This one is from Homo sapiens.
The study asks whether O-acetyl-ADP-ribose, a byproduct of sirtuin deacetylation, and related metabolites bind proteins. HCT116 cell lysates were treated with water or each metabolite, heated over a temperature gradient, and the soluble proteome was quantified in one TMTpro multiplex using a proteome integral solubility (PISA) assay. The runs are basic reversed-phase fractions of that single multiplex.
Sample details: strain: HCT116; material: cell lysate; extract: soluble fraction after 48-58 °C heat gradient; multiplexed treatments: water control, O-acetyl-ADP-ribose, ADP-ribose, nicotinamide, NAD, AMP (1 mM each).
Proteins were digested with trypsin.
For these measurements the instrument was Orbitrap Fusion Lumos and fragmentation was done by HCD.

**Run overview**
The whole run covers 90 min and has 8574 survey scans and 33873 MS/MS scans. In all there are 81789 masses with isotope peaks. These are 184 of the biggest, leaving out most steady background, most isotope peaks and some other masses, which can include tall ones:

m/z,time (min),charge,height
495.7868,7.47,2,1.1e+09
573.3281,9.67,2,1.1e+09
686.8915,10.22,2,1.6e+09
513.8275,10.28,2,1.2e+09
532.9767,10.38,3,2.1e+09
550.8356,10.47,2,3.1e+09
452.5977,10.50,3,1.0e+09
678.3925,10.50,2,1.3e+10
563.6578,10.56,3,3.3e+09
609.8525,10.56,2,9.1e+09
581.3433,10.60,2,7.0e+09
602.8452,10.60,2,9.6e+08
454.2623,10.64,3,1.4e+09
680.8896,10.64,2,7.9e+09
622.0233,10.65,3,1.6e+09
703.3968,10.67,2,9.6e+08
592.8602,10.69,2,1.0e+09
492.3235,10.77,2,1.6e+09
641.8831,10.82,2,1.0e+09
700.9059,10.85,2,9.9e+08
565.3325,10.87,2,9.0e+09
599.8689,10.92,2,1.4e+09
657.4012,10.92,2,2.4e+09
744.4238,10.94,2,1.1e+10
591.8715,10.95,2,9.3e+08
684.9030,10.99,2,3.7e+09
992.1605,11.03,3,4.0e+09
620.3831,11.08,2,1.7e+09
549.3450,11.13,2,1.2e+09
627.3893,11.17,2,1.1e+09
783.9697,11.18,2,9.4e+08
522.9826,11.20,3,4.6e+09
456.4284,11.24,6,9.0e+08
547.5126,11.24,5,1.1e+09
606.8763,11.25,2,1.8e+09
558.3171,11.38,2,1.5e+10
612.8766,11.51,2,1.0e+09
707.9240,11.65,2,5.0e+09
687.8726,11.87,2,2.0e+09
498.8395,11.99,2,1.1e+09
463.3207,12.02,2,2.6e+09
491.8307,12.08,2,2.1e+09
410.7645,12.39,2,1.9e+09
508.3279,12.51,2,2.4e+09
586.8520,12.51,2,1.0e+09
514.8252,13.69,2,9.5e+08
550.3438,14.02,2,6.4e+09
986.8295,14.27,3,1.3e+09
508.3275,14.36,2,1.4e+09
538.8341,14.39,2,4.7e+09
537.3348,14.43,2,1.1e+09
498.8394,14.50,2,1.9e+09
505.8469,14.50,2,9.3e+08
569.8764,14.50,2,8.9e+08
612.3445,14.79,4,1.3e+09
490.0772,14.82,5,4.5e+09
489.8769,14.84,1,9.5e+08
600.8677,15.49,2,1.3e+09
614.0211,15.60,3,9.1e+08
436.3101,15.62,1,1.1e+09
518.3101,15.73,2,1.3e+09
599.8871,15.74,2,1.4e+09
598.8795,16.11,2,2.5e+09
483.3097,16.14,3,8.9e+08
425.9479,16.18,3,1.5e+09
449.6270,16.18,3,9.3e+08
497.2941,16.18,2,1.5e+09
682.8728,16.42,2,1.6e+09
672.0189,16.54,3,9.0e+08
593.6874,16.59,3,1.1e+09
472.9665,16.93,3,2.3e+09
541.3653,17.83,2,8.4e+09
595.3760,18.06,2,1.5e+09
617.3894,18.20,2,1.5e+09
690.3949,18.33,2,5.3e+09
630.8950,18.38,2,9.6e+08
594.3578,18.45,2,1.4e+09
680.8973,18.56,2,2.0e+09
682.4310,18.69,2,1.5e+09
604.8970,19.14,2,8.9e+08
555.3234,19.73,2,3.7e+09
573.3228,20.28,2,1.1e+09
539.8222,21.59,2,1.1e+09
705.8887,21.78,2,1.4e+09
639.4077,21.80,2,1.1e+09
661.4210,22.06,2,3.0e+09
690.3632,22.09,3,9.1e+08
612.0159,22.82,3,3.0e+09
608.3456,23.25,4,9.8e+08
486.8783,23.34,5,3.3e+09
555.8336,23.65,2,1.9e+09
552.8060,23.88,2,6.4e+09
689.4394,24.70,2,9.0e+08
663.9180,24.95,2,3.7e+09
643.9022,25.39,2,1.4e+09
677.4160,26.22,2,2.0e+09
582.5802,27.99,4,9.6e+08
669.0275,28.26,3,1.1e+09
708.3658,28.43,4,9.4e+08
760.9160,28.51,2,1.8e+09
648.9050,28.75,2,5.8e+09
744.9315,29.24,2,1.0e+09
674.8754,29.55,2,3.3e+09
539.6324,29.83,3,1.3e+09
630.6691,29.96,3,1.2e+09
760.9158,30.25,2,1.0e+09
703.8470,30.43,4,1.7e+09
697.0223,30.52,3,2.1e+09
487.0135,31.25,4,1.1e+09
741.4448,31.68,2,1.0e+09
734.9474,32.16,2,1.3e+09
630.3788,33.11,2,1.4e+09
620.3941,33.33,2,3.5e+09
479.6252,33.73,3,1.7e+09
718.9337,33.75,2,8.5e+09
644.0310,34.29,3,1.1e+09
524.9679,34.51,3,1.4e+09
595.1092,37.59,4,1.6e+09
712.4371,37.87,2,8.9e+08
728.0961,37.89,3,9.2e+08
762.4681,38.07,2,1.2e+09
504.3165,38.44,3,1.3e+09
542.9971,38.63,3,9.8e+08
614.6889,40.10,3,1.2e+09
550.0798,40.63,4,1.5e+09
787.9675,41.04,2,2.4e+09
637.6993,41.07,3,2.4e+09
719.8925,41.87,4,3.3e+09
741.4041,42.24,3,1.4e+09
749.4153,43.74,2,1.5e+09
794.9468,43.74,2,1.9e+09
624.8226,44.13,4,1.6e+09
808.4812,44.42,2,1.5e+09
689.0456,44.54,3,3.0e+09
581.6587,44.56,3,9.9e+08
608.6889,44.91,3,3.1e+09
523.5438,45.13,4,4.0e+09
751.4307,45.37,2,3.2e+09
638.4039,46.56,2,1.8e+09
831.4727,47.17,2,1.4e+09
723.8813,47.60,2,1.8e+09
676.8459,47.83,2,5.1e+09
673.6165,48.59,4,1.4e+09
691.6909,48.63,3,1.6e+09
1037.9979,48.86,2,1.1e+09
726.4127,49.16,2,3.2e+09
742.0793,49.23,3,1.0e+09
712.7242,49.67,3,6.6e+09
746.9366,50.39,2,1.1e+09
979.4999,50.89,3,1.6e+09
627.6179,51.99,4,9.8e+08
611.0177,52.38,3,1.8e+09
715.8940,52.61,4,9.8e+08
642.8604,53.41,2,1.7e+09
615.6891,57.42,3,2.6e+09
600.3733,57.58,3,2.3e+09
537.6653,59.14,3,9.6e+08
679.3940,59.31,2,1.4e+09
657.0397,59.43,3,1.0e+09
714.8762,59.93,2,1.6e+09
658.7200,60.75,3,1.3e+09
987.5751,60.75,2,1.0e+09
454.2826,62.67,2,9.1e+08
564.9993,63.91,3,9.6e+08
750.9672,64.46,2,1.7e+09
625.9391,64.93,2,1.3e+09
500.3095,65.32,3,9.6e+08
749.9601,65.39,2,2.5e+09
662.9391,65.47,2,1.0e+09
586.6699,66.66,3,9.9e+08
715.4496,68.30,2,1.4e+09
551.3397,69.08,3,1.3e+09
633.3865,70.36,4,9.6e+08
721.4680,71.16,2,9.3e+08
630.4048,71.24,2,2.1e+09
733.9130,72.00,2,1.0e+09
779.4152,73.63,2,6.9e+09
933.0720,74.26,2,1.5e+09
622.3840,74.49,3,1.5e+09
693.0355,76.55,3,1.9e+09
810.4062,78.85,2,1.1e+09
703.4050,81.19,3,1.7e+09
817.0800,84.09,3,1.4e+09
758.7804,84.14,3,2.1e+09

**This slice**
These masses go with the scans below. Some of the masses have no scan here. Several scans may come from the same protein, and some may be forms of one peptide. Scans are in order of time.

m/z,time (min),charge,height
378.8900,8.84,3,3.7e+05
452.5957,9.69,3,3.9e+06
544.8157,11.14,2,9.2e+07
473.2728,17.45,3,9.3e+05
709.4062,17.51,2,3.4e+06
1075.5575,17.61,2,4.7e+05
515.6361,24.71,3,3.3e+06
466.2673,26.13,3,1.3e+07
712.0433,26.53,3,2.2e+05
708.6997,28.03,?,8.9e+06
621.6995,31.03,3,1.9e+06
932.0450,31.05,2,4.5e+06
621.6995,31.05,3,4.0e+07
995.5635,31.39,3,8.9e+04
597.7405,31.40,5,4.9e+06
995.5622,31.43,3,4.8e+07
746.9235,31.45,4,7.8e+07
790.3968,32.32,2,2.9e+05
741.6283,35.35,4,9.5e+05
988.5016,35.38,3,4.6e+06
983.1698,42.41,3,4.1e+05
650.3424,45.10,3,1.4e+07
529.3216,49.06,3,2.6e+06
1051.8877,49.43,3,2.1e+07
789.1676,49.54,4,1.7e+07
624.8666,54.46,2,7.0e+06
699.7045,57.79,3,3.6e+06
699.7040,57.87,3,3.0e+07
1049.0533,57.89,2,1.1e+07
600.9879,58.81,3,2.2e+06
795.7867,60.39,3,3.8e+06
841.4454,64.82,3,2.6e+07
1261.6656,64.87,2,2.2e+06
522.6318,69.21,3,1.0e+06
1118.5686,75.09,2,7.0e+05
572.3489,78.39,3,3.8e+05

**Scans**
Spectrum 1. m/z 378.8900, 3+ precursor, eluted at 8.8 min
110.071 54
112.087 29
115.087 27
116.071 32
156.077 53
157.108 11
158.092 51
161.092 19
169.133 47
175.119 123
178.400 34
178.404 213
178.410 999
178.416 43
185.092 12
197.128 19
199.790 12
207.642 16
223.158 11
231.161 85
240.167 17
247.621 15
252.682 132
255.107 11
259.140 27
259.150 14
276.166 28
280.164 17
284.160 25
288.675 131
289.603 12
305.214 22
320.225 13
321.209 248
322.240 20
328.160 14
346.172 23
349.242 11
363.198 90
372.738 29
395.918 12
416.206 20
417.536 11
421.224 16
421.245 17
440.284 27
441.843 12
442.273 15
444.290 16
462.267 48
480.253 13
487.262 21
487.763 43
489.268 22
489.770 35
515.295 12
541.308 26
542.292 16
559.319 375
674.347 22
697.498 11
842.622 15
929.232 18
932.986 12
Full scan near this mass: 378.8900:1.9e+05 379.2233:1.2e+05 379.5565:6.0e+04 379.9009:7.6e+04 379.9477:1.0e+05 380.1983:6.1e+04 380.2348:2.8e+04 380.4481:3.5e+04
Fragment matches:
* 112.087 = imm. R-17
* 157.108 = y1-18
* 158.092 = y1-17
* 175.119 = y1
* 231.161 = b1^2
* 259.140 = y2-17
* 276.166 = y2
* 280.164 = y5^2
* 284.160 = int(PVS)
* 288.675 = b2^2
* 305.214 = intact tag
* 346.172 = y3-17
* 363.198 = y3
* 421.245 = b5-18^2
* 462.267 = y4
* 541.308 = y5-18
* 542.292 = y5-17
* 559.319 = y5
* 674.347 = y6
Candidate sequences:
1. (tmtpro)-RDPVSTR - very high

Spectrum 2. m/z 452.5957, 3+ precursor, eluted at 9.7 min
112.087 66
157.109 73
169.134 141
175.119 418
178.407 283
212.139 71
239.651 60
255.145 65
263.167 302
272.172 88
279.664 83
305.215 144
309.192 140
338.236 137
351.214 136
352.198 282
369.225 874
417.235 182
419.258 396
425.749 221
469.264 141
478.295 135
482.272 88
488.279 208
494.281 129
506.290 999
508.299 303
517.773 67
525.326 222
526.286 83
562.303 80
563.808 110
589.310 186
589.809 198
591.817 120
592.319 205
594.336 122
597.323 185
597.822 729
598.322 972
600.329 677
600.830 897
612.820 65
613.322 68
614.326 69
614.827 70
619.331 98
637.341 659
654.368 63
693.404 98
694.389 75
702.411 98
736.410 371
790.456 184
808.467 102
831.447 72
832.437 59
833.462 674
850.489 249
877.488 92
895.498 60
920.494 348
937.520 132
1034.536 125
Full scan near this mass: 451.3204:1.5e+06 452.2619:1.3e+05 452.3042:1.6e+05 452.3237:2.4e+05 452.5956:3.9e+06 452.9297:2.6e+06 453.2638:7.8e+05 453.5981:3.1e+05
Fragment matches:
* 112.087 = imm. R-17
* 157.109 = y1-18
* 175.119 = y1
* 255.145 = y2-17
* 263.167 = y4^2
* 272.172 = y2
* 305.215 = intact tag
* 351.214 = y3-18
* 352.198 = y3-17
* 369.225 = y3
* 417.235 = y7-17^2
* 419.258 = b1
* 425.749 = y7^2
* 469.264 = y8^2
* 478.295 = a2
* 482.272 = int(PVER)
* 488.279 = b2-18
* 494.281 = b6^2
* 506.290 = b2
* 508.299 = y4-17
* 525.326 = y4
* 637.341 = y5-17
* 654.368 = y5
* 702.411 = b4
* 736.410 = y6-17
* 831.447 = b5
* 833.462 = y7-17
* 850.489 = y7
* 920.494 = y8-17
* 937.520 = y8
Candidate sequences:
1. (tmtpro)-NSPVERPPR - very high

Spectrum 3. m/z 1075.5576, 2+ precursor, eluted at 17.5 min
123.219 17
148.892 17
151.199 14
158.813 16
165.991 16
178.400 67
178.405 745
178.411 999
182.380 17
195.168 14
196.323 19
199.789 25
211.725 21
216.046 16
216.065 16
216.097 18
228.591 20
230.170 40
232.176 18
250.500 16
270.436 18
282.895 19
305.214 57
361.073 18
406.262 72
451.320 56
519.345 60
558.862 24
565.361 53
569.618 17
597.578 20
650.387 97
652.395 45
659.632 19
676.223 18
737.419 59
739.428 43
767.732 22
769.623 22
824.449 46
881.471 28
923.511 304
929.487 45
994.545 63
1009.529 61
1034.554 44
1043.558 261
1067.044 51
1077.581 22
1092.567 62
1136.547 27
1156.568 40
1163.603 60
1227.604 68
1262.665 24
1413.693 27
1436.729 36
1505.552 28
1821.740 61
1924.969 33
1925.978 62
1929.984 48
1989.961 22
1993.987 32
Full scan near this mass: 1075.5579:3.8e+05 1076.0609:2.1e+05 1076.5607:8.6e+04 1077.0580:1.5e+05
Fragment matches:
* 305.214 = intact tag
* 406.262 = b1
* 451.320 = y1
* 519.345 = b2
* 565.361 = y2
* 650.387 = b3
* 652.395 = y3
* 737.419 = b4
* 739.428 = y4
* 824.449 = b5
* 881.471 = b6
* 923.511 = y6
* 994.545 = y7
* 1009.529 = b7
* 1043.558 = parent-64^2
* 1067.044 = parent-17^2
* 1077.581 = y8-64
* 1092.567 = b8-64
* 1156.568 = b8
* 1163.603 = b9-64
* 1227.604 = b9
* 1262.665 = y10-64
* 1413.693 = y11
* 1436.729 = y12-64
Candidate sequences:
1. (tmtpro)-TLMSSGQM(ox)APSSSNK(tmtpro) - very high

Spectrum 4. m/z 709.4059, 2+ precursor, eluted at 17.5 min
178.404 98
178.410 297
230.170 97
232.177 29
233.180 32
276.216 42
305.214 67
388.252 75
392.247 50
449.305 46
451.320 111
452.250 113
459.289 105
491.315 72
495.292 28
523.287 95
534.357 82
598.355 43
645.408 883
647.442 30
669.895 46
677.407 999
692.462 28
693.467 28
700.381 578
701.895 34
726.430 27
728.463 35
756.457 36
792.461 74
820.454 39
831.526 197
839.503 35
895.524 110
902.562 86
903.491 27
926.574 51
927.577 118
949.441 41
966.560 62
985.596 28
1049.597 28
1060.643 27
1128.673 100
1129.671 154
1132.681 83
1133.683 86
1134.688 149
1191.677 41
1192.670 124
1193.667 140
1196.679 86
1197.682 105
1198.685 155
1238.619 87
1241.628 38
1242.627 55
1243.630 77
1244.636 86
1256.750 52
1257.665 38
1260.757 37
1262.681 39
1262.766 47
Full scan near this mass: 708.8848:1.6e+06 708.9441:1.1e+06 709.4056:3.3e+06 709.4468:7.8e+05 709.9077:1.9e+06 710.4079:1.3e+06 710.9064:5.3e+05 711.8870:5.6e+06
Fragment matches:
* 305.214 = intact tag
* 451.320 = y1
* 452.250 = b1
* 459.289 = b2-64
* 495.292 = a2
* 523.287 = b2
* 534.357 = y2-64
* 598.355 = y2
* 647.442 = y3-64
* 677.407 = parent-64^2
* 756.457 = b5-64
* 792.461 = a5
* 820.454 = b5
* 831.526 = y5-64
* 895.524 = y5
* 902.562 = y6-64
* 903.491 = b6-64
* 966.560 = y6
Candidate sequences:
1. (tmtpro)-M(ox)APSIM(ox)K(tmtpro) - high

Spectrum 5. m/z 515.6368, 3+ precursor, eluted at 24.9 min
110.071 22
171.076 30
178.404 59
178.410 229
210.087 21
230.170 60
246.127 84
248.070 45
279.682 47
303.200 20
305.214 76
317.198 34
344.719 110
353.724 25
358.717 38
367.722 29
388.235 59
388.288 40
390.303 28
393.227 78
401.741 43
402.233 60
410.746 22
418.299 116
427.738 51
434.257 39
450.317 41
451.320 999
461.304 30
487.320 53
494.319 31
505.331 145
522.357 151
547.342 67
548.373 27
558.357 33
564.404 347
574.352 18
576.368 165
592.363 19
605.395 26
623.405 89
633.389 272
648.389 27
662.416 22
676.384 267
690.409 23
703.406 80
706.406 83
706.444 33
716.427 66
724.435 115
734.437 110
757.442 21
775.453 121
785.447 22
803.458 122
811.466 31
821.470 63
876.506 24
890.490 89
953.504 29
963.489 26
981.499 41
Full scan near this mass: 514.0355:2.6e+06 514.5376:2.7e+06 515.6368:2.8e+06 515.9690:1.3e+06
Fragment matches:
* 248.070 = int(SC(cam))
* 305.214 = intact tag
* 390.303 = a1
* 418.299 = b1
* 451.320 = y1
* 487.320 = b2-18
* 505.331 = b2
* 548.373 = a3
* 558.357 = b3-18
* 564.404 = y2
* 576.368 = b3
* 605.395 = a4
* 633.389 = b4
* 706.444 = a5
* 716.427 = b5-18
* 724.435 = y3
* 734.437 = b5
* 803.458 = b6-18
* 811.466 = y4
* 821.470 = b6
* 953.504 = a7
* 963.489 = b7-18
* 981.499 = b7
Candidate sequences:
1. (tmtpro)-ISAGTSC(cam)IK(tmtpro) - very high

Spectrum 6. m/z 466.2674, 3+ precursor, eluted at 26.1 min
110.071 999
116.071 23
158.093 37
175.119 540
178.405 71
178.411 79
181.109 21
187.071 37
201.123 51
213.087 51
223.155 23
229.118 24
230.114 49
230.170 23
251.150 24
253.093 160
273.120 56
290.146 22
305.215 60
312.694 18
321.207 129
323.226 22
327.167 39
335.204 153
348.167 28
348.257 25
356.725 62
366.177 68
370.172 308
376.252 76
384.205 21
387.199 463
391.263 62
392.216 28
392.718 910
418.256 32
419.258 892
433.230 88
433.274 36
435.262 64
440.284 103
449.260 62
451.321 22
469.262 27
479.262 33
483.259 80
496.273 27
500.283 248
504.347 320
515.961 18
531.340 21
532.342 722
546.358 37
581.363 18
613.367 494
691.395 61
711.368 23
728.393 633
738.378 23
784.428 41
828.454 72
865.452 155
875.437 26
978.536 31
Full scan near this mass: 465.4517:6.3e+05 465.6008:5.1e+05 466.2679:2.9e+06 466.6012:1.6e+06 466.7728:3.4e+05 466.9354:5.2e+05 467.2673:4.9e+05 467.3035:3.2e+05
Fragment matches:
* 110.071 = imm. H
* 158.093 = y1-17
* 175.119 = y1
* 201.123 = int(DI-28)
* 213.087 = int(PD)
* 223.155 = int(IH-28)
* 229.118 = int(DI)
* 251.150 = int(IH)
* 253.093 = int(HD)
* 273.120 = y2-17
* 290.146 = y2
* 305.215 = intact tag
* 335.204 = b3^2
* 366.177 = int(IHD)
* 370.172 = y3-17
* 384.205 = b4-17^2
* 387.199 = y3
* 391.263 = a1
* 392.718 = b4^2
* 419.258 = b1
* 433.230 = y7^2
* 449.260 = b5^2
* 479.262 = int(IHDI)
* 483.259 = y4-17
* 500.283 = y4
* 504.347 = a2
* 532.342 = b2
* 613.367 = y5
* 711.368 = y6-17
* 728.393 = y6
* 784.428 = b4
* 865.452 = y7
* 978.536 = y8
Candidate sequences:
1. (tmtpro)-NIHDIIPDR - very high

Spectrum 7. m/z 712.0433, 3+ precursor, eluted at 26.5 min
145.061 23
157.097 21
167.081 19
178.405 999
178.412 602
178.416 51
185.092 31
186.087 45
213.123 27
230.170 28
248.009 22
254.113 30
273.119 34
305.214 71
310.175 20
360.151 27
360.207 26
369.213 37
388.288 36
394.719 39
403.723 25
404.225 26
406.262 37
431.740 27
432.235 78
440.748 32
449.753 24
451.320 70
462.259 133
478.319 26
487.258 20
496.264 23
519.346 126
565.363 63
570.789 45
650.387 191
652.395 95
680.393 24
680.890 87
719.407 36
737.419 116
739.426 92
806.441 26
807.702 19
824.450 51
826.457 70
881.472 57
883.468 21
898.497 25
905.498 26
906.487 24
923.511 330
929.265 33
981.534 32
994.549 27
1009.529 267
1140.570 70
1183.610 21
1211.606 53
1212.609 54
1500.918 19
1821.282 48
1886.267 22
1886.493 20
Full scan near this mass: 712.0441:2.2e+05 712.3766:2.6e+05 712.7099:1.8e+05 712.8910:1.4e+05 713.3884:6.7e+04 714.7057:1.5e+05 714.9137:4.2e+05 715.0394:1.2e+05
Compared with scan 3, the neutral mass is about 15.99 Da lighter. Recurring here: scan 3's b6, b7, y1, y2, y3, y4, y6 and y7. Moved by the same mass: scan 3's b8 to 1140.570, b9 to 1211.606.
Fragment matches:
* 145.061 = int(SG)
* 157.097 = int(PS-28)
* 167.081 = int(PS-18)
* 185.092 = int(PS)
* 186.087 = int(GQ)
* 273.119 = int(SGQ)
* 305.214 = intact tag
* 360.151 = int(SSGQ)
* 406.262 = b1
* 451.320 = y1
* 462.259 = y6^2
* 519.346 = b2
* 565.363 = y2
* 650.387 = b3
* 652.395 = y3
* 719.407 = b4-18
* 737.419 = b4
* 739.426 = y4
* 806.441 = b5-18
* 824.450 = b5
* 826.457 = y5
* 881.472 = b6
* 905.498 = y6-18
* 906.487 = y6-17
* 923.511 = y6
* 981.534 = a7
* 994.549 = y7
* 1009.529 = b7
* 1140.570 = b8
* 1183.610 = a9
* 1211.606 = b9
* 1212.609 = b9 13C
Candidate sequences:
1. (tmtpro)-TLMSSGQMAPSSSNK(tmtpro) - very high

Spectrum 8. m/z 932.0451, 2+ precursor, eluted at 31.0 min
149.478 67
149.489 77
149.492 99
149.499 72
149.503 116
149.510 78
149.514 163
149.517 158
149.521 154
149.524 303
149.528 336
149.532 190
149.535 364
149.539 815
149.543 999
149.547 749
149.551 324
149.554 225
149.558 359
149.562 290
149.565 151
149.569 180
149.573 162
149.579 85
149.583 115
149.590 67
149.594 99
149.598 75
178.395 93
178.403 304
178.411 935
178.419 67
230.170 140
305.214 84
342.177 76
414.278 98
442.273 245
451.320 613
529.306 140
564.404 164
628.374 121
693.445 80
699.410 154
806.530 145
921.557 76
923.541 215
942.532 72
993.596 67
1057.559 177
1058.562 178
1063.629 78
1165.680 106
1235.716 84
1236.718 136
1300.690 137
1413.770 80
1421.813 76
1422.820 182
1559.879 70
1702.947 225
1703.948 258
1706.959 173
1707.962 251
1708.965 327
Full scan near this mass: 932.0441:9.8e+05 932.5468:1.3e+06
Fragment matches:
* 305.214 = intact tag
* 414.278 = a1
* 442.273 = b1
* 451.320 = y1
* 529.306 = b2
* 564.404 = y2
* 628.374 = b3
* 693.445 = y3
* 699.410 = b4
* 806.530 = y4
* 921.557 = y5
* 942.532 = b7
* 1057.559 = b8
* 1058.562 = b8 13C
* 1063.629 = y7
* 1235.716 = y9
* 1421.813 = y11
Candidate sequences:
1. (tmtpro)-HSVATAADLELK(tmtpro) - very high

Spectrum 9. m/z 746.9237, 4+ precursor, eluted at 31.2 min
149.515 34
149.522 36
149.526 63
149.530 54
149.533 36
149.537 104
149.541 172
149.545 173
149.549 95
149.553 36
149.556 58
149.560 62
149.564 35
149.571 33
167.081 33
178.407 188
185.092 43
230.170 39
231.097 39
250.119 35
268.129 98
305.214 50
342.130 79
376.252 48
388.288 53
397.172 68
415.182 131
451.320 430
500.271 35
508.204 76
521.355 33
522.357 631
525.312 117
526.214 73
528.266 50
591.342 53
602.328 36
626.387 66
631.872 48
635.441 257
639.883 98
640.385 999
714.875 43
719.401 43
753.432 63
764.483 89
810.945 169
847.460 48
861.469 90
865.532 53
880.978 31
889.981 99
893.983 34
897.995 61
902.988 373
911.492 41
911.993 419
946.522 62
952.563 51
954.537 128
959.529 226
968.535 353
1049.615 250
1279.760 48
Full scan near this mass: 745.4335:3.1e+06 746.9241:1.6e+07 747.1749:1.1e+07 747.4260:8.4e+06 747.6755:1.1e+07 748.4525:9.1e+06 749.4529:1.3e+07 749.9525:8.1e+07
Fragment matches:
* 167.081 = int(PS-18)
* 185.092 = int(PS)
* 231.097 = int(TE)
* 305.214 = intact tag
* 342.130 = int(PED)
* 376.252 = b1
* 415.182 = int(PSTE)
* 451.320 = y1
* 522.357 = y2
* 525.312 = y7^2
* 528.266 = int(PSTEL)
* 591.342 = b3
* 631.872 = b6-17^2
* 635.441 = y3
* 640.385 = b6^2
* 719.401 = b4
* 753.432 = b8^2
* 764.483 = y4
* 810.945 = b9^2
* 847.460 = b5
* 861.469 = b10^2
* 865.532 = y5
* 902.988 = b11-18^2
* 911.993 = b11^2
* 952.563 = y6
* 959.529 = b12-18^2
* 968.535 = b12^2
* 1049.615 = y7
* 1279.760 = b6
Candidate sequences:
1. (tmtpro)-ASQQQK(tmtpro)PEDTTIPSTELAK(tmtpro) - very high

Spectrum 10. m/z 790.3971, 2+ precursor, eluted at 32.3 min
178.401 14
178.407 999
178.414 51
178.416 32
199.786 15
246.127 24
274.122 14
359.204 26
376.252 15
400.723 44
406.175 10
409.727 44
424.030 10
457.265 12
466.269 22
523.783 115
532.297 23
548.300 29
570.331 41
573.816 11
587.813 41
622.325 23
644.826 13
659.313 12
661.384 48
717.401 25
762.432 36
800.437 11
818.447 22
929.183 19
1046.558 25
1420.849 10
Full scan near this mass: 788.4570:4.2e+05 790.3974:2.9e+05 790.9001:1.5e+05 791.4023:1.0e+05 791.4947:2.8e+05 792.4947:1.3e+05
Fragment matches:
* 376.252 = b1
* 400.723 = b5-18^2
* 406.175 = y3
* 409.727 = b5^2
* 457.265 = b6-18^2
* 466.269 = b6^2
* 523.783 = b7^2
* 570.331 = b3
* 587.813 = b8^2
* 659.313 = b9-17^2
* 717.401 = b4
* 800.437 = b5-18
* 818.447 = b5
* 1046.558 = b7
Candidate sequences:
1. (tmtpro)-AGHFTLDQC(cam)LN - very high

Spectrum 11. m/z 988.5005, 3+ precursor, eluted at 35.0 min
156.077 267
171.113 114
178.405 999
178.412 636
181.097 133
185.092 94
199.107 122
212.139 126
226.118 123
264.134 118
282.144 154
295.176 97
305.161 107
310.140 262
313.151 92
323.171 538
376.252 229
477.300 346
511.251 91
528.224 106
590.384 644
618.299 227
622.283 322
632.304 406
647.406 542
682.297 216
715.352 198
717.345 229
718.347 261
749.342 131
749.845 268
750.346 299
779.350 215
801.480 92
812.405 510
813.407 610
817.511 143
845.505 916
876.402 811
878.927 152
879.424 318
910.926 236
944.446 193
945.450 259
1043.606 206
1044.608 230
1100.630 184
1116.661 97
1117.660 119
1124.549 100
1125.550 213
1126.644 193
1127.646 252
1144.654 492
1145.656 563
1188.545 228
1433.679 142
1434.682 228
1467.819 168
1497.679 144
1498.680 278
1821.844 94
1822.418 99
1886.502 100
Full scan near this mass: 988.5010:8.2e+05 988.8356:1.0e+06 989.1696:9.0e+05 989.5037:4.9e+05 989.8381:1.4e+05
Fragment matches:
* 156.077 = y1
* 310.140 = int(PPD)
* 313.151 = int(PSQ)
* 323.171 = int(PPQ)
* 376.252 = b1
* 477.300 = b2
* 528.224 = y4
* 590.384 = b3
* 618.299 = y6-64
* 622.283 = int(PPDPSQ)
* 632.304 = int(PPQPPD)
* 647.406 = b4
* 682.297 = y6
* 715.352 = y7-64
* 717.345 = y14-64^2
* 749.342 = y14^2
* 779.350 = y7
* 812.405 = y8-64
* 817.511 = a6
* 845.505 = b6
* 876.402 = y8
* 1043.606 = b8
* 1044.608 = b8 13C
* 1116.661 = a9
* 1117.660 = a9 13C
* 1124.549 = y11-64
* 1126.644 = b9-18
* 1127.646 = b9-18 13C
* 1144.654 = b9
* 1145.656 = b9 13C
* 1188.545 = y11
* 1433.679 = y14-64
* 1434.682 = y14-64 13C
* 1497.679 = y14
Candidate sequences:
1. (tmtpro)-ATLGPTPTTPPQPPDPSQPPPGPM(ox)QH - very high

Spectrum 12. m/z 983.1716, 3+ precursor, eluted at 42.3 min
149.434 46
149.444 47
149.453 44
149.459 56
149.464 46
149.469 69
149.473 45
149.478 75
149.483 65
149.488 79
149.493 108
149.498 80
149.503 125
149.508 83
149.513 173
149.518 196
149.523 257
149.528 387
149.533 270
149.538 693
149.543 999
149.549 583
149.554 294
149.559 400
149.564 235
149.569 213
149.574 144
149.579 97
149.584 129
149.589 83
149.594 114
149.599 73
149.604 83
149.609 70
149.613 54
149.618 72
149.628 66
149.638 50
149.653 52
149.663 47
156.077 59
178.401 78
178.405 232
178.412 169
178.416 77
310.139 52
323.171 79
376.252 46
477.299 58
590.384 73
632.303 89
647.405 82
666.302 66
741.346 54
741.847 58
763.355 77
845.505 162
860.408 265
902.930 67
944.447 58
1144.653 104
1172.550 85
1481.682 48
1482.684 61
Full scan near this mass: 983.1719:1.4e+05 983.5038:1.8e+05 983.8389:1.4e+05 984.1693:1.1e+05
Against scan 11, this peptide measures about 15.99 Da lighter. Shared peaks include scan 11's b1, b2, b3, b4, b6, b9 and y1. Moved by the same mass: that scan's y6 to 666.302, y7 to 763.355, y8 to 860.408, y11 to 1172.550, y14 to 1481.682.
Fragment matches:
* 156.077 = y1
* 376.252 = b1
* 477.299 = b2
* 590.384 = b3
* 647.405 = b4
* 666.302 = y6
* 741.346 = y14^2
* 741.847 = y14^2 13C
* 763.355 = y7
* 845.505 = b6
* 860.408 = y8
* 944.447 = y18-17^2
* 1144.653 = b9
* 1172.550 = y11
* 1481.682 = y14
* 1482.684 = y14 13C
Candidate sequences:
1. (tmtpro)-ATLGPTPTTPPQPPDPSQPPPGPMQH - high

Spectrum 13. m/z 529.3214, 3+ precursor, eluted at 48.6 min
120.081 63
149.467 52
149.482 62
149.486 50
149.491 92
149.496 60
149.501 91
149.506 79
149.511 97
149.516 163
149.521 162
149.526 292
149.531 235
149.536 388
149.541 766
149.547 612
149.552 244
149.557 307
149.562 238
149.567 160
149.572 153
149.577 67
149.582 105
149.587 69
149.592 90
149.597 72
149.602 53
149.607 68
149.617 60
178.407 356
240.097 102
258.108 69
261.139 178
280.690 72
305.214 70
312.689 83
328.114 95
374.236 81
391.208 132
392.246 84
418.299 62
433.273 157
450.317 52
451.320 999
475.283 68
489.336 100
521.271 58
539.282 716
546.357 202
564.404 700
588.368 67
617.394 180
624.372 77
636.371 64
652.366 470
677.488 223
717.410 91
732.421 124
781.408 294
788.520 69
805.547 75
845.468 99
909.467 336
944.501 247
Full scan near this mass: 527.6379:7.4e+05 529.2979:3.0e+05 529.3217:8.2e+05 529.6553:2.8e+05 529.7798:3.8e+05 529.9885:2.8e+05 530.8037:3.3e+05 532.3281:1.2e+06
Fragment matches:
* 305.214 = intact tag
* 392.246 = b1
* 451.320 = y1
* 475.283 = b2-64
* 521.271 = b2-18
* 539.282 = b2
* 564.404 = y2
* 588.368 = b3-64
* 624.372 = a3
* 652.366 = b3
* 677.488 = y3
* 717.410 = b4-64
* 781.408 = b4
* 788.520 = y4-17
* 805.547 = y4
* 845.468 = b5-64
* 909.467 = b5
Candidate sequences:
1. (tmtpro)-SM(ox)IEQLIK(tmtpro) - very high

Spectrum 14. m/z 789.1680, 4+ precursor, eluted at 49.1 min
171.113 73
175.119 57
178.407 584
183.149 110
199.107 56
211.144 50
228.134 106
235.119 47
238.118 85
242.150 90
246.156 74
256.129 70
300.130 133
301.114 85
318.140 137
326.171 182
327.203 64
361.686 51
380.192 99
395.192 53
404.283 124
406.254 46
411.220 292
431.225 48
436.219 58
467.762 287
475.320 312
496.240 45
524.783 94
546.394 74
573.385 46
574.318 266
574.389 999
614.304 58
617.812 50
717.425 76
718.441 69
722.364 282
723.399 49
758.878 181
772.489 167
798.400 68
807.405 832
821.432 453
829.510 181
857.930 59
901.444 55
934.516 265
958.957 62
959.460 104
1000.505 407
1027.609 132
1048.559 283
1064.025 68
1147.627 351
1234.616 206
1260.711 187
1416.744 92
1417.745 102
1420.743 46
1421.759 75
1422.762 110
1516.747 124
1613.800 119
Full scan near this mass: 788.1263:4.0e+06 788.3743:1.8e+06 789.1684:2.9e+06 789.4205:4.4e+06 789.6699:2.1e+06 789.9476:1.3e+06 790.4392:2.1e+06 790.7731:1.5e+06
Fragment matches:
* 171.113 = int(AV)
* 175.119 = y1
* 183.149 = int(PL-28)
* 199.107 = int(PT)
* 211.144 = int(PL)
* 235.119 = int(PH)
* 238.118 = int(PTG-18)
* 246.156 = y2
* 256.129 = int(PTG)
* 326.171 = int(PLD)
* 380.192 = int(PPGGA)
* 404.283 = b1
* 475.320 = b2
* 546.394 = a3
* 574.389 = b3
* 617.812 = y11^2
* 758.878 = y15^2
* 772.489 = b5
* 798.400 = y16-18^2
* 807.405 = y16^2
* 829.510 = b6
* 857.930 = y17^2
* 901.444 = y18^2
* 958.957 = y19^2
* 959.460 = y19^2 13C
* 1000.505 = y9
* 1027.609 = b8
* 1064.025 = y21^2
* 1234.616 = y11
* 1516.747 = y15
* 1613.800 = y16
Candidate sequences:
1. (tmtpro)-VAVPTGPTPLDSTPPGGAPHPLTGQEEAR - very high

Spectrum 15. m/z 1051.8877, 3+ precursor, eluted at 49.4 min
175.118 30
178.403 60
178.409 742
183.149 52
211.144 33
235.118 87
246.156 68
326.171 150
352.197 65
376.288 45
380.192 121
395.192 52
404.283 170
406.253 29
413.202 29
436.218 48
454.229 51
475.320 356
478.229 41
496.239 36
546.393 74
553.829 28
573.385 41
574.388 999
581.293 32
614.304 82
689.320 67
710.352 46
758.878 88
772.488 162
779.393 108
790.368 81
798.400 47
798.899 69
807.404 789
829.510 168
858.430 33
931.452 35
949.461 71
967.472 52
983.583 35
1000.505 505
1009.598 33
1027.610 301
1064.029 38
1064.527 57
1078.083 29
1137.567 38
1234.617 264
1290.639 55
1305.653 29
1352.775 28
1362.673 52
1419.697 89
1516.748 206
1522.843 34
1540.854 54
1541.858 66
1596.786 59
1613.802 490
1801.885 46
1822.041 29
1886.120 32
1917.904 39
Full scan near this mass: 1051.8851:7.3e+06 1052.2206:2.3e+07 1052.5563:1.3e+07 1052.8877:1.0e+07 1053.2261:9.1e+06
Same neutral mass as scan 14, in a different charge state and at about the same time. The peaks in common include scan 14's y2, y9, y11, y15, y15^2, y16, y16^2 and y21^2.
Fragment matches:
* 175.118 = y1
* 183.149 = int(PL-28)
* 211.144 = int(PL)
* 235.118 = int(PH)
* 246.156 = y2
* 326.171 = int(PLD)
* 376.288 = a1
* 380.192 = int(PPGGA)
* 404.283 = b1
* 413.202 = int(PLDS)
* 454.229 = int(PTGPT)
* 475.320 = b2
* 546.393 = a3
* 574.388 = b3
* 689.320 = y6
* 710.352 = y14^2
* 758.878 = y15^2
* 772.488 = b5
* 790.368 = y7
* 798.400 = y16-18^2
* 798.899 = y16-17^2
* 807.404 = y16^2
* 829.510 = b6
* 1000.505 = y9
* 1009.598 = b8-18
* 1027.610 = b8
* 1064.029 = y21^2
* 1064.527 = y21^2 13C
* 1137.567 = y10
* 1234.617 = y11
* 1290.639 = y26^2
* 1305.653 = y12
* 1352.775 = b11
* 1362.673 = y13
* 1419.697 = y14
* 1516.748 = y15
* 1522.843 = b13-18
* 1540.854 = b13
* 1541.858 = b13 13C
* 1596.786 = y16-17
* 1613.802 = y16
* 1801.885 = y18
Candidate sequences:
1. (tmtpro)-VAVPTGPTPLDSTPPGGAPHPLTGQEEAR - very high

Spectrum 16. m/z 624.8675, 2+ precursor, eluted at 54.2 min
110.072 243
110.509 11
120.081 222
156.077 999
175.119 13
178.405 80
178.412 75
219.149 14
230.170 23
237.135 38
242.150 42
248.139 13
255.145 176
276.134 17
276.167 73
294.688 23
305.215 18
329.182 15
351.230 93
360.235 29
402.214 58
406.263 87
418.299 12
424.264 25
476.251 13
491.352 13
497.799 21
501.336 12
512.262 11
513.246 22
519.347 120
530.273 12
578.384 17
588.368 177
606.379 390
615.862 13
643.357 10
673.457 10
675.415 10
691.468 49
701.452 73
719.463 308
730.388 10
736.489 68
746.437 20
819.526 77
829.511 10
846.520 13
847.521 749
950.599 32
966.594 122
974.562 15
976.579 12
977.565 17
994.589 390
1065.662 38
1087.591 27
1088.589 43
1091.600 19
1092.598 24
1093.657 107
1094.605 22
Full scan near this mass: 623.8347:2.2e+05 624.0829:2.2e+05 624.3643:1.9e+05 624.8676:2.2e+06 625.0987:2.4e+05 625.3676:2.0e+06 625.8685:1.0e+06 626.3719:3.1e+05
Fragment matches:
* 110.072 = imm. H
* 120.081 = imm. F
* 156.077 = y1
* 237.135 = y2-18
* 242.150 = int(LQ)
* 248.139 = int(QF-28)
* 255.145 = y2
* 276.134 = int(QF)
* 305.215 = intact tag
* 329.182 = int(SLQ)
* 402.214 = y3
* 406.263 = b1
* 476.251 = int(SLQF)
* 491.352 = a2
* 501.336 = b2-18
* 512.262 = y4-18
* 513.246 = y4-17
* 519.347 = b2
* 530.273 = y4
* 578.384 = a3
* 588.368 = b3-18
* 606.379 = b3
* 615.862 = parent-18^2
* 643.357 = y5
* 691.468 = a4
* 701.452 = b4-18
* 719.463 = b4
* 730.388 = y6
* 819.526 = a5
* 829.511 = b5-18
* 847.521 = b5
* 966.594 = a6
* 976.579 = b6-18
* 977.565 = b6-17
* 994.589 = b6
* 1065.662 = a7
* 1093.657 = b7
Candidate sequences:
1. (tmtpro)-TLSLQFVH - very high

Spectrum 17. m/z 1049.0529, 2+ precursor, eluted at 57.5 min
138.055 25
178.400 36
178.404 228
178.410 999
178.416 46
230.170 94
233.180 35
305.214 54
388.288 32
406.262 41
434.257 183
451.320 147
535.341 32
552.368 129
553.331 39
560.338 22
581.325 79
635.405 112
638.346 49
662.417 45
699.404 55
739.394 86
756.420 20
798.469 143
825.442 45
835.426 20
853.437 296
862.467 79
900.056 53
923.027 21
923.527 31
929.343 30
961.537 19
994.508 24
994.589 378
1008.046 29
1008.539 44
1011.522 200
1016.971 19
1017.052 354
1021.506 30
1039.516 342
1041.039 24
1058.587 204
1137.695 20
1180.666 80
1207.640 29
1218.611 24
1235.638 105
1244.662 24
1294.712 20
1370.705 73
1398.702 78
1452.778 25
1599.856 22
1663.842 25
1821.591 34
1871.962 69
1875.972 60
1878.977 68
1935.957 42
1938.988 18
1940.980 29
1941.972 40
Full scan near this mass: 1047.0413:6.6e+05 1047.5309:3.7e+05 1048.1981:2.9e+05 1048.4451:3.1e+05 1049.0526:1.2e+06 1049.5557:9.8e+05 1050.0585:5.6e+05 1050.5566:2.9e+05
Fragment matches:
* 305.214 = intact tag
* 406.262 = a1
* 434.257 = b1
* 451.320 = y1
* 535.341 = y2-17
* 552.368 = y2
* 553.331 = a2
* 581.325 = b2
* 635.405 = y3-64
* 638.346 = b3
* 699.404 = y3
* 739.394 = b4
* 798.469 = y4-64
* 825.442 = a5
* 835.426 = b5-18
* 853.437 = b5
* 862.467 = y4
* 961.537 = y5
* 994.589 = y6-64
* 1011.522 = a6
* 1017.052 = parent-64^2
* 1021.506 = b6-18
* 1039.516 = b6
* 1058.587 = y6
* 1180.666 = y7-64
* 1207.640 = a8
* 1218.611 = b8-17
* 1235.638 = b8
* 1244.662 = y7
* 1294.712 = y8-64
* 1370.705 = a9
* 1398.702 = b9
* 1452.778 = y10-64
* 1599.856 = y11-64
* 1663.842 = y11
Candidate sequences:
1. (tmtpro)-EFGTNWPVYM(ox)TK(tmtpro) - very high

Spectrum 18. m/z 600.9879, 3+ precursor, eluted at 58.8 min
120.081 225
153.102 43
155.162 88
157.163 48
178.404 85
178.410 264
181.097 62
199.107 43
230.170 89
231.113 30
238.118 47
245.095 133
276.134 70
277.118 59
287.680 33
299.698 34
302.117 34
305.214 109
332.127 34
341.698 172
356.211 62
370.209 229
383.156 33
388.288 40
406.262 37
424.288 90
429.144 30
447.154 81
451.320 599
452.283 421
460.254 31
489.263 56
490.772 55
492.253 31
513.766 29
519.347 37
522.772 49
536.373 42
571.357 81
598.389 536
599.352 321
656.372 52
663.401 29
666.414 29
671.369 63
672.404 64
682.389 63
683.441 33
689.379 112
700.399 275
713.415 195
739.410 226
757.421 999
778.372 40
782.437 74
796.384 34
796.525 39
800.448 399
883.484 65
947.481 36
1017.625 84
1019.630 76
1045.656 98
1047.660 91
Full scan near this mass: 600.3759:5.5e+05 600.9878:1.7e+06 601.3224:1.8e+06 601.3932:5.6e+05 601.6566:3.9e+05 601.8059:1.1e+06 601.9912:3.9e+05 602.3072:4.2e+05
Fragment matches:
* 120.081 = imm. F
* 245.095 = int(PM(ox))
* 299.698 = y2^2
* 302.117 = int(GPM(ox))
* 305.214 = intact tag
* 332.127 = int(PM(ox)S)
* 424.288 = a1
* 447.154 = int(PM(ox)SD)
* 451.320 = y1
* 452.283 = b1
* 490.772 = y6-64^2
* 513.766 = y6-18^2
* 522.772 = y6^2
* 571.357 = a2
* 598.389 = y2
* 599.352 = b2
* 672.404 = a3
* 682.389 = b3-18
* 700.399 = b3
* 713.415 = y3
* 739.410 = b4-18
* 757.421 = b4
* 782.437 = y4-18
* 800.448 = y4
* 883.484 = y5-64
* 947.481 = y5
Candidate sequences:
1. (tmtpro)-FFTGPM(ox)SDFK(tmtpro) - very high

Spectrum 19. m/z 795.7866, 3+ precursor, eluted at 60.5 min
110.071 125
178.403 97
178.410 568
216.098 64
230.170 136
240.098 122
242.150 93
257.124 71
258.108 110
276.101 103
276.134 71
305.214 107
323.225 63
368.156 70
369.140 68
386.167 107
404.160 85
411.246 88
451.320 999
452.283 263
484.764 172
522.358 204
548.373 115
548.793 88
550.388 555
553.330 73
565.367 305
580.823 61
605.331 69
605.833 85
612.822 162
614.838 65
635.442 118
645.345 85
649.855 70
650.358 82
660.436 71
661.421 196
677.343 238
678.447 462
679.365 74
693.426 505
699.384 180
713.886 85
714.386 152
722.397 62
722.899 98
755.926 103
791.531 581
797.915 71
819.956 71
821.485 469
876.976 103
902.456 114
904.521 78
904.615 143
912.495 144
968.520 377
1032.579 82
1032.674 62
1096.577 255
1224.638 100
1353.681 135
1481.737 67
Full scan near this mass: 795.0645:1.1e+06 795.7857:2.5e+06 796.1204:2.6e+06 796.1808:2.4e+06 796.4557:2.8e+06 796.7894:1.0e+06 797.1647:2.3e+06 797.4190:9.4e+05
Fragment matches:
* 240.098 = int(QE-18)
* 242.150 = int(LQ)
* 257.124 = int(QQ)
* 258.108 = int(QE)
* 276.101 = int(QM(ox))
* 305.214 = intact tag
* 368.156 = int(QQE-18)
* 386.167 = int(QQE)
* 404.160 = int(QQM(ox))
* 451.320 = y1
* 452.283 = b1
* 550.388 = y2
* 565.367 = b2
* 660.436 = y3-18
* 661.421 = y3-17
* 678.447 = y3
* 693.426 = b3
* 791.531 = y4
* 821.485 = b4
* 904.521 = b5-64
* 904.615 = y5
* 968.520 = b5
* 1032.579 = b6-64
* 1032.674 = y6
* 1096.577 = b6
* 1224.638 = b7
* 1353.681 = b8
* 1481.737 = b9
Candidate sequences:
1. (tmtpro)-FLQQM(ox)QQEQIIQVK(tmtpro) - very high

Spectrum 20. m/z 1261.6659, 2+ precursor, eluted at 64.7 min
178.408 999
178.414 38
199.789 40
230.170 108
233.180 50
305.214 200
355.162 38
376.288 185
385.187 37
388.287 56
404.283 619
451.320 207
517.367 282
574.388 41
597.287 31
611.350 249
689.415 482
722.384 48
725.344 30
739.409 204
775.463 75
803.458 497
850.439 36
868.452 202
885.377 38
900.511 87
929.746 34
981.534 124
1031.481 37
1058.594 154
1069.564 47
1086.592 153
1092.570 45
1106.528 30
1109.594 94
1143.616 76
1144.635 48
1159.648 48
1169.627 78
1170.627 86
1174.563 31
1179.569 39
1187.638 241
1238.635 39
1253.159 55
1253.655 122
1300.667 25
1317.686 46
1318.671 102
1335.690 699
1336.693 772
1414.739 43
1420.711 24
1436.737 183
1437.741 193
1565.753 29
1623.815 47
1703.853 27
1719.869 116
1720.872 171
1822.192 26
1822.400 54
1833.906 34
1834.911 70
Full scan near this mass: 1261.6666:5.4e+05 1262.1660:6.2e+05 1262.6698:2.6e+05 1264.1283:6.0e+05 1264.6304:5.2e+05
Fragment matches:
* 305.214 = intact tag
* 355.162 = int(PEQ)
* 376.288 = a1
* 385.187 = int(PWT)
* 404.283 = b1
* 451.320 = y1
* 517.367 = b2
* 574.388 = b3
* 597.287 = int(PEQLE)
* 611.350 = y2
* 689.415 = b4
* 722.384 = y3-17
* 725.344 = int(PEQLEQ)
* 739.409 = y3
* 775.463 = a5
* 803.458 = b5
* 850.439 = y4-18
* 868.452 = y4
* 900.511 = b6
* 981.534 = y5
* 1058.594 = a7
* 1069.564 = b7-17
* 1086.592 = b7
* 1092.570 = y6-17
* 1109.594 = y6
* 1159.648 = a8
* 1169.627 = b8-18
* 1170.627 = b8-18 13C
* 1187.638 = b8
* 1238.635 = y7
* 1253.159 = parent-17^2
* 1253.655 = parent-17^2 13C
* 1317.686 = y8-18
* 1318.671 = y8-17
* 1335.690 = y8
* 1336.693 = y8 13C
* 1436.737 = y9
* 1437.741 = y9 13C
* 1719.869 = y11
* 1720.872 = y11 13C
* 1833.906 = y12
* 1834.911 = y12 13C
Candidate sequences:
1. (tmtpro)-VIGDNPWTPEQLEQC(cam)K(tmtpro) - very high

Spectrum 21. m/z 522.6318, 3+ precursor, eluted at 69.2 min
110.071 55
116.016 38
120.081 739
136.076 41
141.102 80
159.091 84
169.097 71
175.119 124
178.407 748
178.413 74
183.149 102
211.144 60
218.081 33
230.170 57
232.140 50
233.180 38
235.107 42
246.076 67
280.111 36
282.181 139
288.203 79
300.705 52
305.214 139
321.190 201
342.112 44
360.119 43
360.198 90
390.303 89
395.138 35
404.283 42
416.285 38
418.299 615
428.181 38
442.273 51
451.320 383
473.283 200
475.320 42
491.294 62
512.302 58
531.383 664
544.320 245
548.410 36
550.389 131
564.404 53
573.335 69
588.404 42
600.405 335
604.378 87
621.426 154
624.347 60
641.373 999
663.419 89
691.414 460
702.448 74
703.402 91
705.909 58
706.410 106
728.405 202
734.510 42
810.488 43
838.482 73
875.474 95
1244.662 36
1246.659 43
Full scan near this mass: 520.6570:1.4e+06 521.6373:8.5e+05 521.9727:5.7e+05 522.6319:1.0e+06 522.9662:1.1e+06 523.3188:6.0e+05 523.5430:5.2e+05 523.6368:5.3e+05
Fragment matches:
* 120.081 = imm. F
* 141.102 = int(PA-28)
* 169.097 = int(PA)
* 175.119 = y1
* 232.140 = y2
* 235.107 = int(FS)
* 282.181 = int(PAL)
* 305.214 = intact tag
* 321.190 = y6^2
* 360.198 = y3
* 390.303 = a1
* 395.138 = int(C(cam)FS)
* 418.299 = b1
* 473.283 = y4
* 531.383 = b2
* 544.320 = y5
* 624.347 = y6-17
* 641.373 = y6
* 663.419 = a3
* 691.414 = b3
* 728.405 = y7
* 810.488 = a4
* 838.482 = b4
* 875.474 = y8
Candidate sequences:
1. (tmtpro)-LLC(cam)FSPALQGR - very high

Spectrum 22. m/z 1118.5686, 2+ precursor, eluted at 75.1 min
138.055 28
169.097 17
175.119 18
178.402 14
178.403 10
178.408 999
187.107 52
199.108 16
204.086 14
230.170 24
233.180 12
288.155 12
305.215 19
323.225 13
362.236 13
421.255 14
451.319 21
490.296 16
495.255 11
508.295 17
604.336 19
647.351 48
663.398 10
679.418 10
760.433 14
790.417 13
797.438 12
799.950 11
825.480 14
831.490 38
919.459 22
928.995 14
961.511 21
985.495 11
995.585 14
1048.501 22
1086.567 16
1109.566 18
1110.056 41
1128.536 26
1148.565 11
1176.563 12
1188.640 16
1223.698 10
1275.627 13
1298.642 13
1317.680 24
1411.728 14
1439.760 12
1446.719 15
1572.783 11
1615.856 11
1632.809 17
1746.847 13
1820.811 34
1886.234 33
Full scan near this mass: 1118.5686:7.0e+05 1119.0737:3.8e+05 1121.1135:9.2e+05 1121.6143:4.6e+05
Fragment matches:
* 175.119 = y1
* 305.215 = intact tag
* 362.236 = b1
* 421.255 = y3
* 490.296 = b2
* 604.336 = b3
* 647.351 = y5
* 760.433 = y6
* 790.417 = b4
* 919.459 = b5
* 961.511 = y8
* 1048.501 = b6
* 1109.566 = parent-18^2
* 1110.056 = parent-17^2
* 1148.565 = a7
* 1176.563 = b7
* 1188.640 = y10
* 1275.627 = b8
* 1317.680 = y11
* 1446.719 = y12
* 1632.809 = y13
* 1746.847 = y14
Candidate sequences:
1. (tmtpro)-GQNWEEQVNSLPEVFR - very high

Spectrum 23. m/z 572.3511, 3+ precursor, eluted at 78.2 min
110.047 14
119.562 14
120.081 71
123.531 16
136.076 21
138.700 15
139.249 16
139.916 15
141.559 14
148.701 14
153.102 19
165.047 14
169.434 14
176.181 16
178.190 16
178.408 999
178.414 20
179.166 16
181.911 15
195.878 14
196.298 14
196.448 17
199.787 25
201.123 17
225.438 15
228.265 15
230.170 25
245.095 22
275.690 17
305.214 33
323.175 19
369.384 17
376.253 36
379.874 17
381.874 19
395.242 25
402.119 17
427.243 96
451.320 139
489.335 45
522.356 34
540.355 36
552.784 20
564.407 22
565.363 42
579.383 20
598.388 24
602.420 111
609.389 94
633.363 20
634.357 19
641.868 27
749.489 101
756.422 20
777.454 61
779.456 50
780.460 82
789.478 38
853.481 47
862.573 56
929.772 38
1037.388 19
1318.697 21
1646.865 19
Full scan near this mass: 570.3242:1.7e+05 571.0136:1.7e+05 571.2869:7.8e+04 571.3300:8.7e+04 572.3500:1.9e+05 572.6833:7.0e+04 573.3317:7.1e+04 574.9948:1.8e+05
Fragment matches:
* 120.081 = imm. F
* 305.214 = intact tag
* 376.253 = b1
* 395.242 = y5-64^2
* 427.243 = y5^2
* 451.320 = y1
* 489.335 = b2
* 522.356 = y2
* 602.420 = b3
* 609.389 = y3
* 749.489 = b4
* 756.422 = y4
* 789.478 = y5-64
* 853.481 = y5
* 862.573 = b5
Candidate sequences:
1. (tmtpro)-AILFLPM(ox)SAK(tmtpro) - very high

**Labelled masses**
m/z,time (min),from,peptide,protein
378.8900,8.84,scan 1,(tmtpro)-RDPVSTR,ECPAS
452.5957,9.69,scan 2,(tmtpro)-NSPVERPPR,USP19
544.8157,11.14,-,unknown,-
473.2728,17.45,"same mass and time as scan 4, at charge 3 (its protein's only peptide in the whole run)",(tmtpro)-M(ox)APSIM(ox)K(tmtpro),SDCBP (rests on one peptide)
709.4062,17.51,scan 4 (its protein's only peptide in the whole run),(tmtpro)-M(ox)APSIM(ox)K(tmtpro),SDCBP (rests on one peptide)
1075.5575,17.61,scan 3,(tmtpro)-TLMSSGQM(ox)APSSSNK(tmtpro),ECPAS
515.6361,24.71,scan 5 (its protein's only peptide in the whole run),(tmtpro)-ISAGTSC(cam)IK(tmtpro),MTFMT (rests on one peptide)
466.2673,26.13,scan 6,(tmtpro)-NIHDIIPDR,ANKH
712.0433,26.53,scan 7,(tmtpro)-TLMSSGQMAPSSSNK(tmtpro),ECPAS
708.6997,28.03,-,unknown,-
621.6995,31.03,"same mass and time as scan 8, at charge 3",(tmtpro)-HSVATAADLELK(tmtpro),ECPAS
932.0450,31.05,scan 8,(tmtpro)-HSVATAADLELK(tmtpro),ECPAS
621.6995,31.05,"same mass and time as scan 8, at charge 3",(tmtpro)-HSVATAADLELK(tmtpro),ECPAS
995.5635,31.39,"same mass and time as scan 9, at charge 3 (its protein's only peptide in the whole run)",(tmtpro)-ASQQQK(tmtpro)PEDTTIPSTELAK(tmtpro),PSMD8 (rests on one peptide)
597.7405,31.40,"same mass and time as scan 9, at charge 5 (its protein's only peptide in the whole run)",(tmtpro)-ASQQQK(tmtpro)PEDTTIPSTELAK(tmtpro),PSMD8 (rests on one peptide)
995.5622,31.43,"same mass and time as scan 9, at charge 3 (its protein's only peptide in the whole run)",(tmtpro)-ASQQQK(tmtpro)PEDTTIPSTELAK(tmtpro),PSMD8 (rests on one peptide)
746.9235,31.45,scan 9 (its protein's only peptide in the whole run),(tmtpro)-ASQQQK(tmtpro)PEDTTIPSTELAK(tmtpro),PSMD8 (rests on one peptide)
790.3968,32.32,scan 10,(tmtpro)-AGHFTLDQC(cam)LN,USP19
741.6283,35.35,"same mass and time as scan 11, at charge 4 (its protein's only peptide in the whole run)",(tmtpro)-ATLGPTPTTPPQPPDPSQPPPGPM(ox)QH,PPP1R11 (rests on one peptide)
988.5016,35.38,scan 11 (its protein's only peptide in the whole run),(tmtpro)-ATLGPTPTTPPQPPDPSQPPPGPM(ox)QH,PPP1R11 (rests on one peptide)
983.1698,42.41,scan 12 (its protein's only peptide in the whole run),(tmtpro)-ATLGPTPTTPPQPPDPSQPPPGPMQH,PPP1R11 (rests on one peptide)
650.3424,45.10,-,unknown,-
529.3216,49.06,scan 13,(tmtpro)-SM(ox)IEQLIK(tmtpro),ECPAS
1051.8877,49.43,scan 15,(tmtpro)-VAVPTGPTPLDSTPPGGAPHPLTGQEEAR,USP19
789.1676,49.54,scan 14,(tmtpro)-VAVPTGPTPLDSTPPGGAPHPLTGQEEAR,USP19
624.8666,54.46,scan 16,(tmtpro)-TLSLQFVH,ECPAS
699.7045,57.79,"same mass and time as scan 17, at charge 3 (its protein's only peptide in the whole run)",(tmtpro)-EFGTNWPVYM(ox)TK(tmtpro),CDA (rests on one peptide)
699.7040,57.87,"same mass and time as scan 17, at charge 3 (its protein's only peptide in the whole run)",(tmtpro)-EFGTNWPVYM(ox)TK(tmtpro),CDA (rests on one peptide)
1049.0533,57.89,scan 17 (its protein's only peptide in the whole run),(tmtpro)-EFGTNWPVYM(ox)TK(tmtpro),CDA (rests on one peptide)
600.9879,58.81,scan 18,(tmtpro)-FFTGPM(ox)SDFK(tmtpro),ANKH
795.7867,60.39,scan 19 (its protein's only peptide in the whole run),(tmtpro)-FLQQM(ox)QQEQIIQVK(tmtpro),EIF2D (rests on one peptide)
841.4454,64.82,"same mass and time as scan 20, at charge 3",(tmtpro)-VIGDNPWTPEQLEQC(cam)K(tmtpro),ECPAS
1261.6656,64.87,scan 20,(tmtpro)-VIGDNPWTPEQLEQC(cam)K(tmtpro),ECPAS
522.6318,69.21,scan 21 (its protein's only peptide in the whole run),(tmtpro)-LLC(cam)FSPALQGR,CDAN1 (rests on one peptide)
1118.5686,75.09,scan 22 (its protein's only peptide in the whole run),(tmtpro)-GQNWEEQVNSLPEVFR,METTL9 (rests on one peptide)
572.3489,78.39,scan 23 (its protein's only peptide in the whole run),(tmtpro)-AILFLPM(ox)SAK(tmtpro),FGF2 (rests on one peptide)

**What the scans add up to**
- Scans 1, 3, 7, 8, 13, 16 and 20: 6 peptides of Proteasome adapter and scaffold protein ECM29 (ECPAS, Q5VYK3). These scans cover residues 229-244, 274-285, 326-332, 373-380, 632-646 and 731-738 of its 1845 residues.
- Scans 2, 10, 14 and 15: 3 peptides of Ubiquitin carboxyl-terminal hydrolase 19 (USP19, O94966). These scans cover residues 395-423, 1055-1065 and 1215-1223 of its 1318 residues.
- Scans 6 and 18: 2 peptides of Mineralization regulator ANKH (ANKH, Q9HCJ1). These scans cover residues 61-70 and 215-223 of its 492 residues.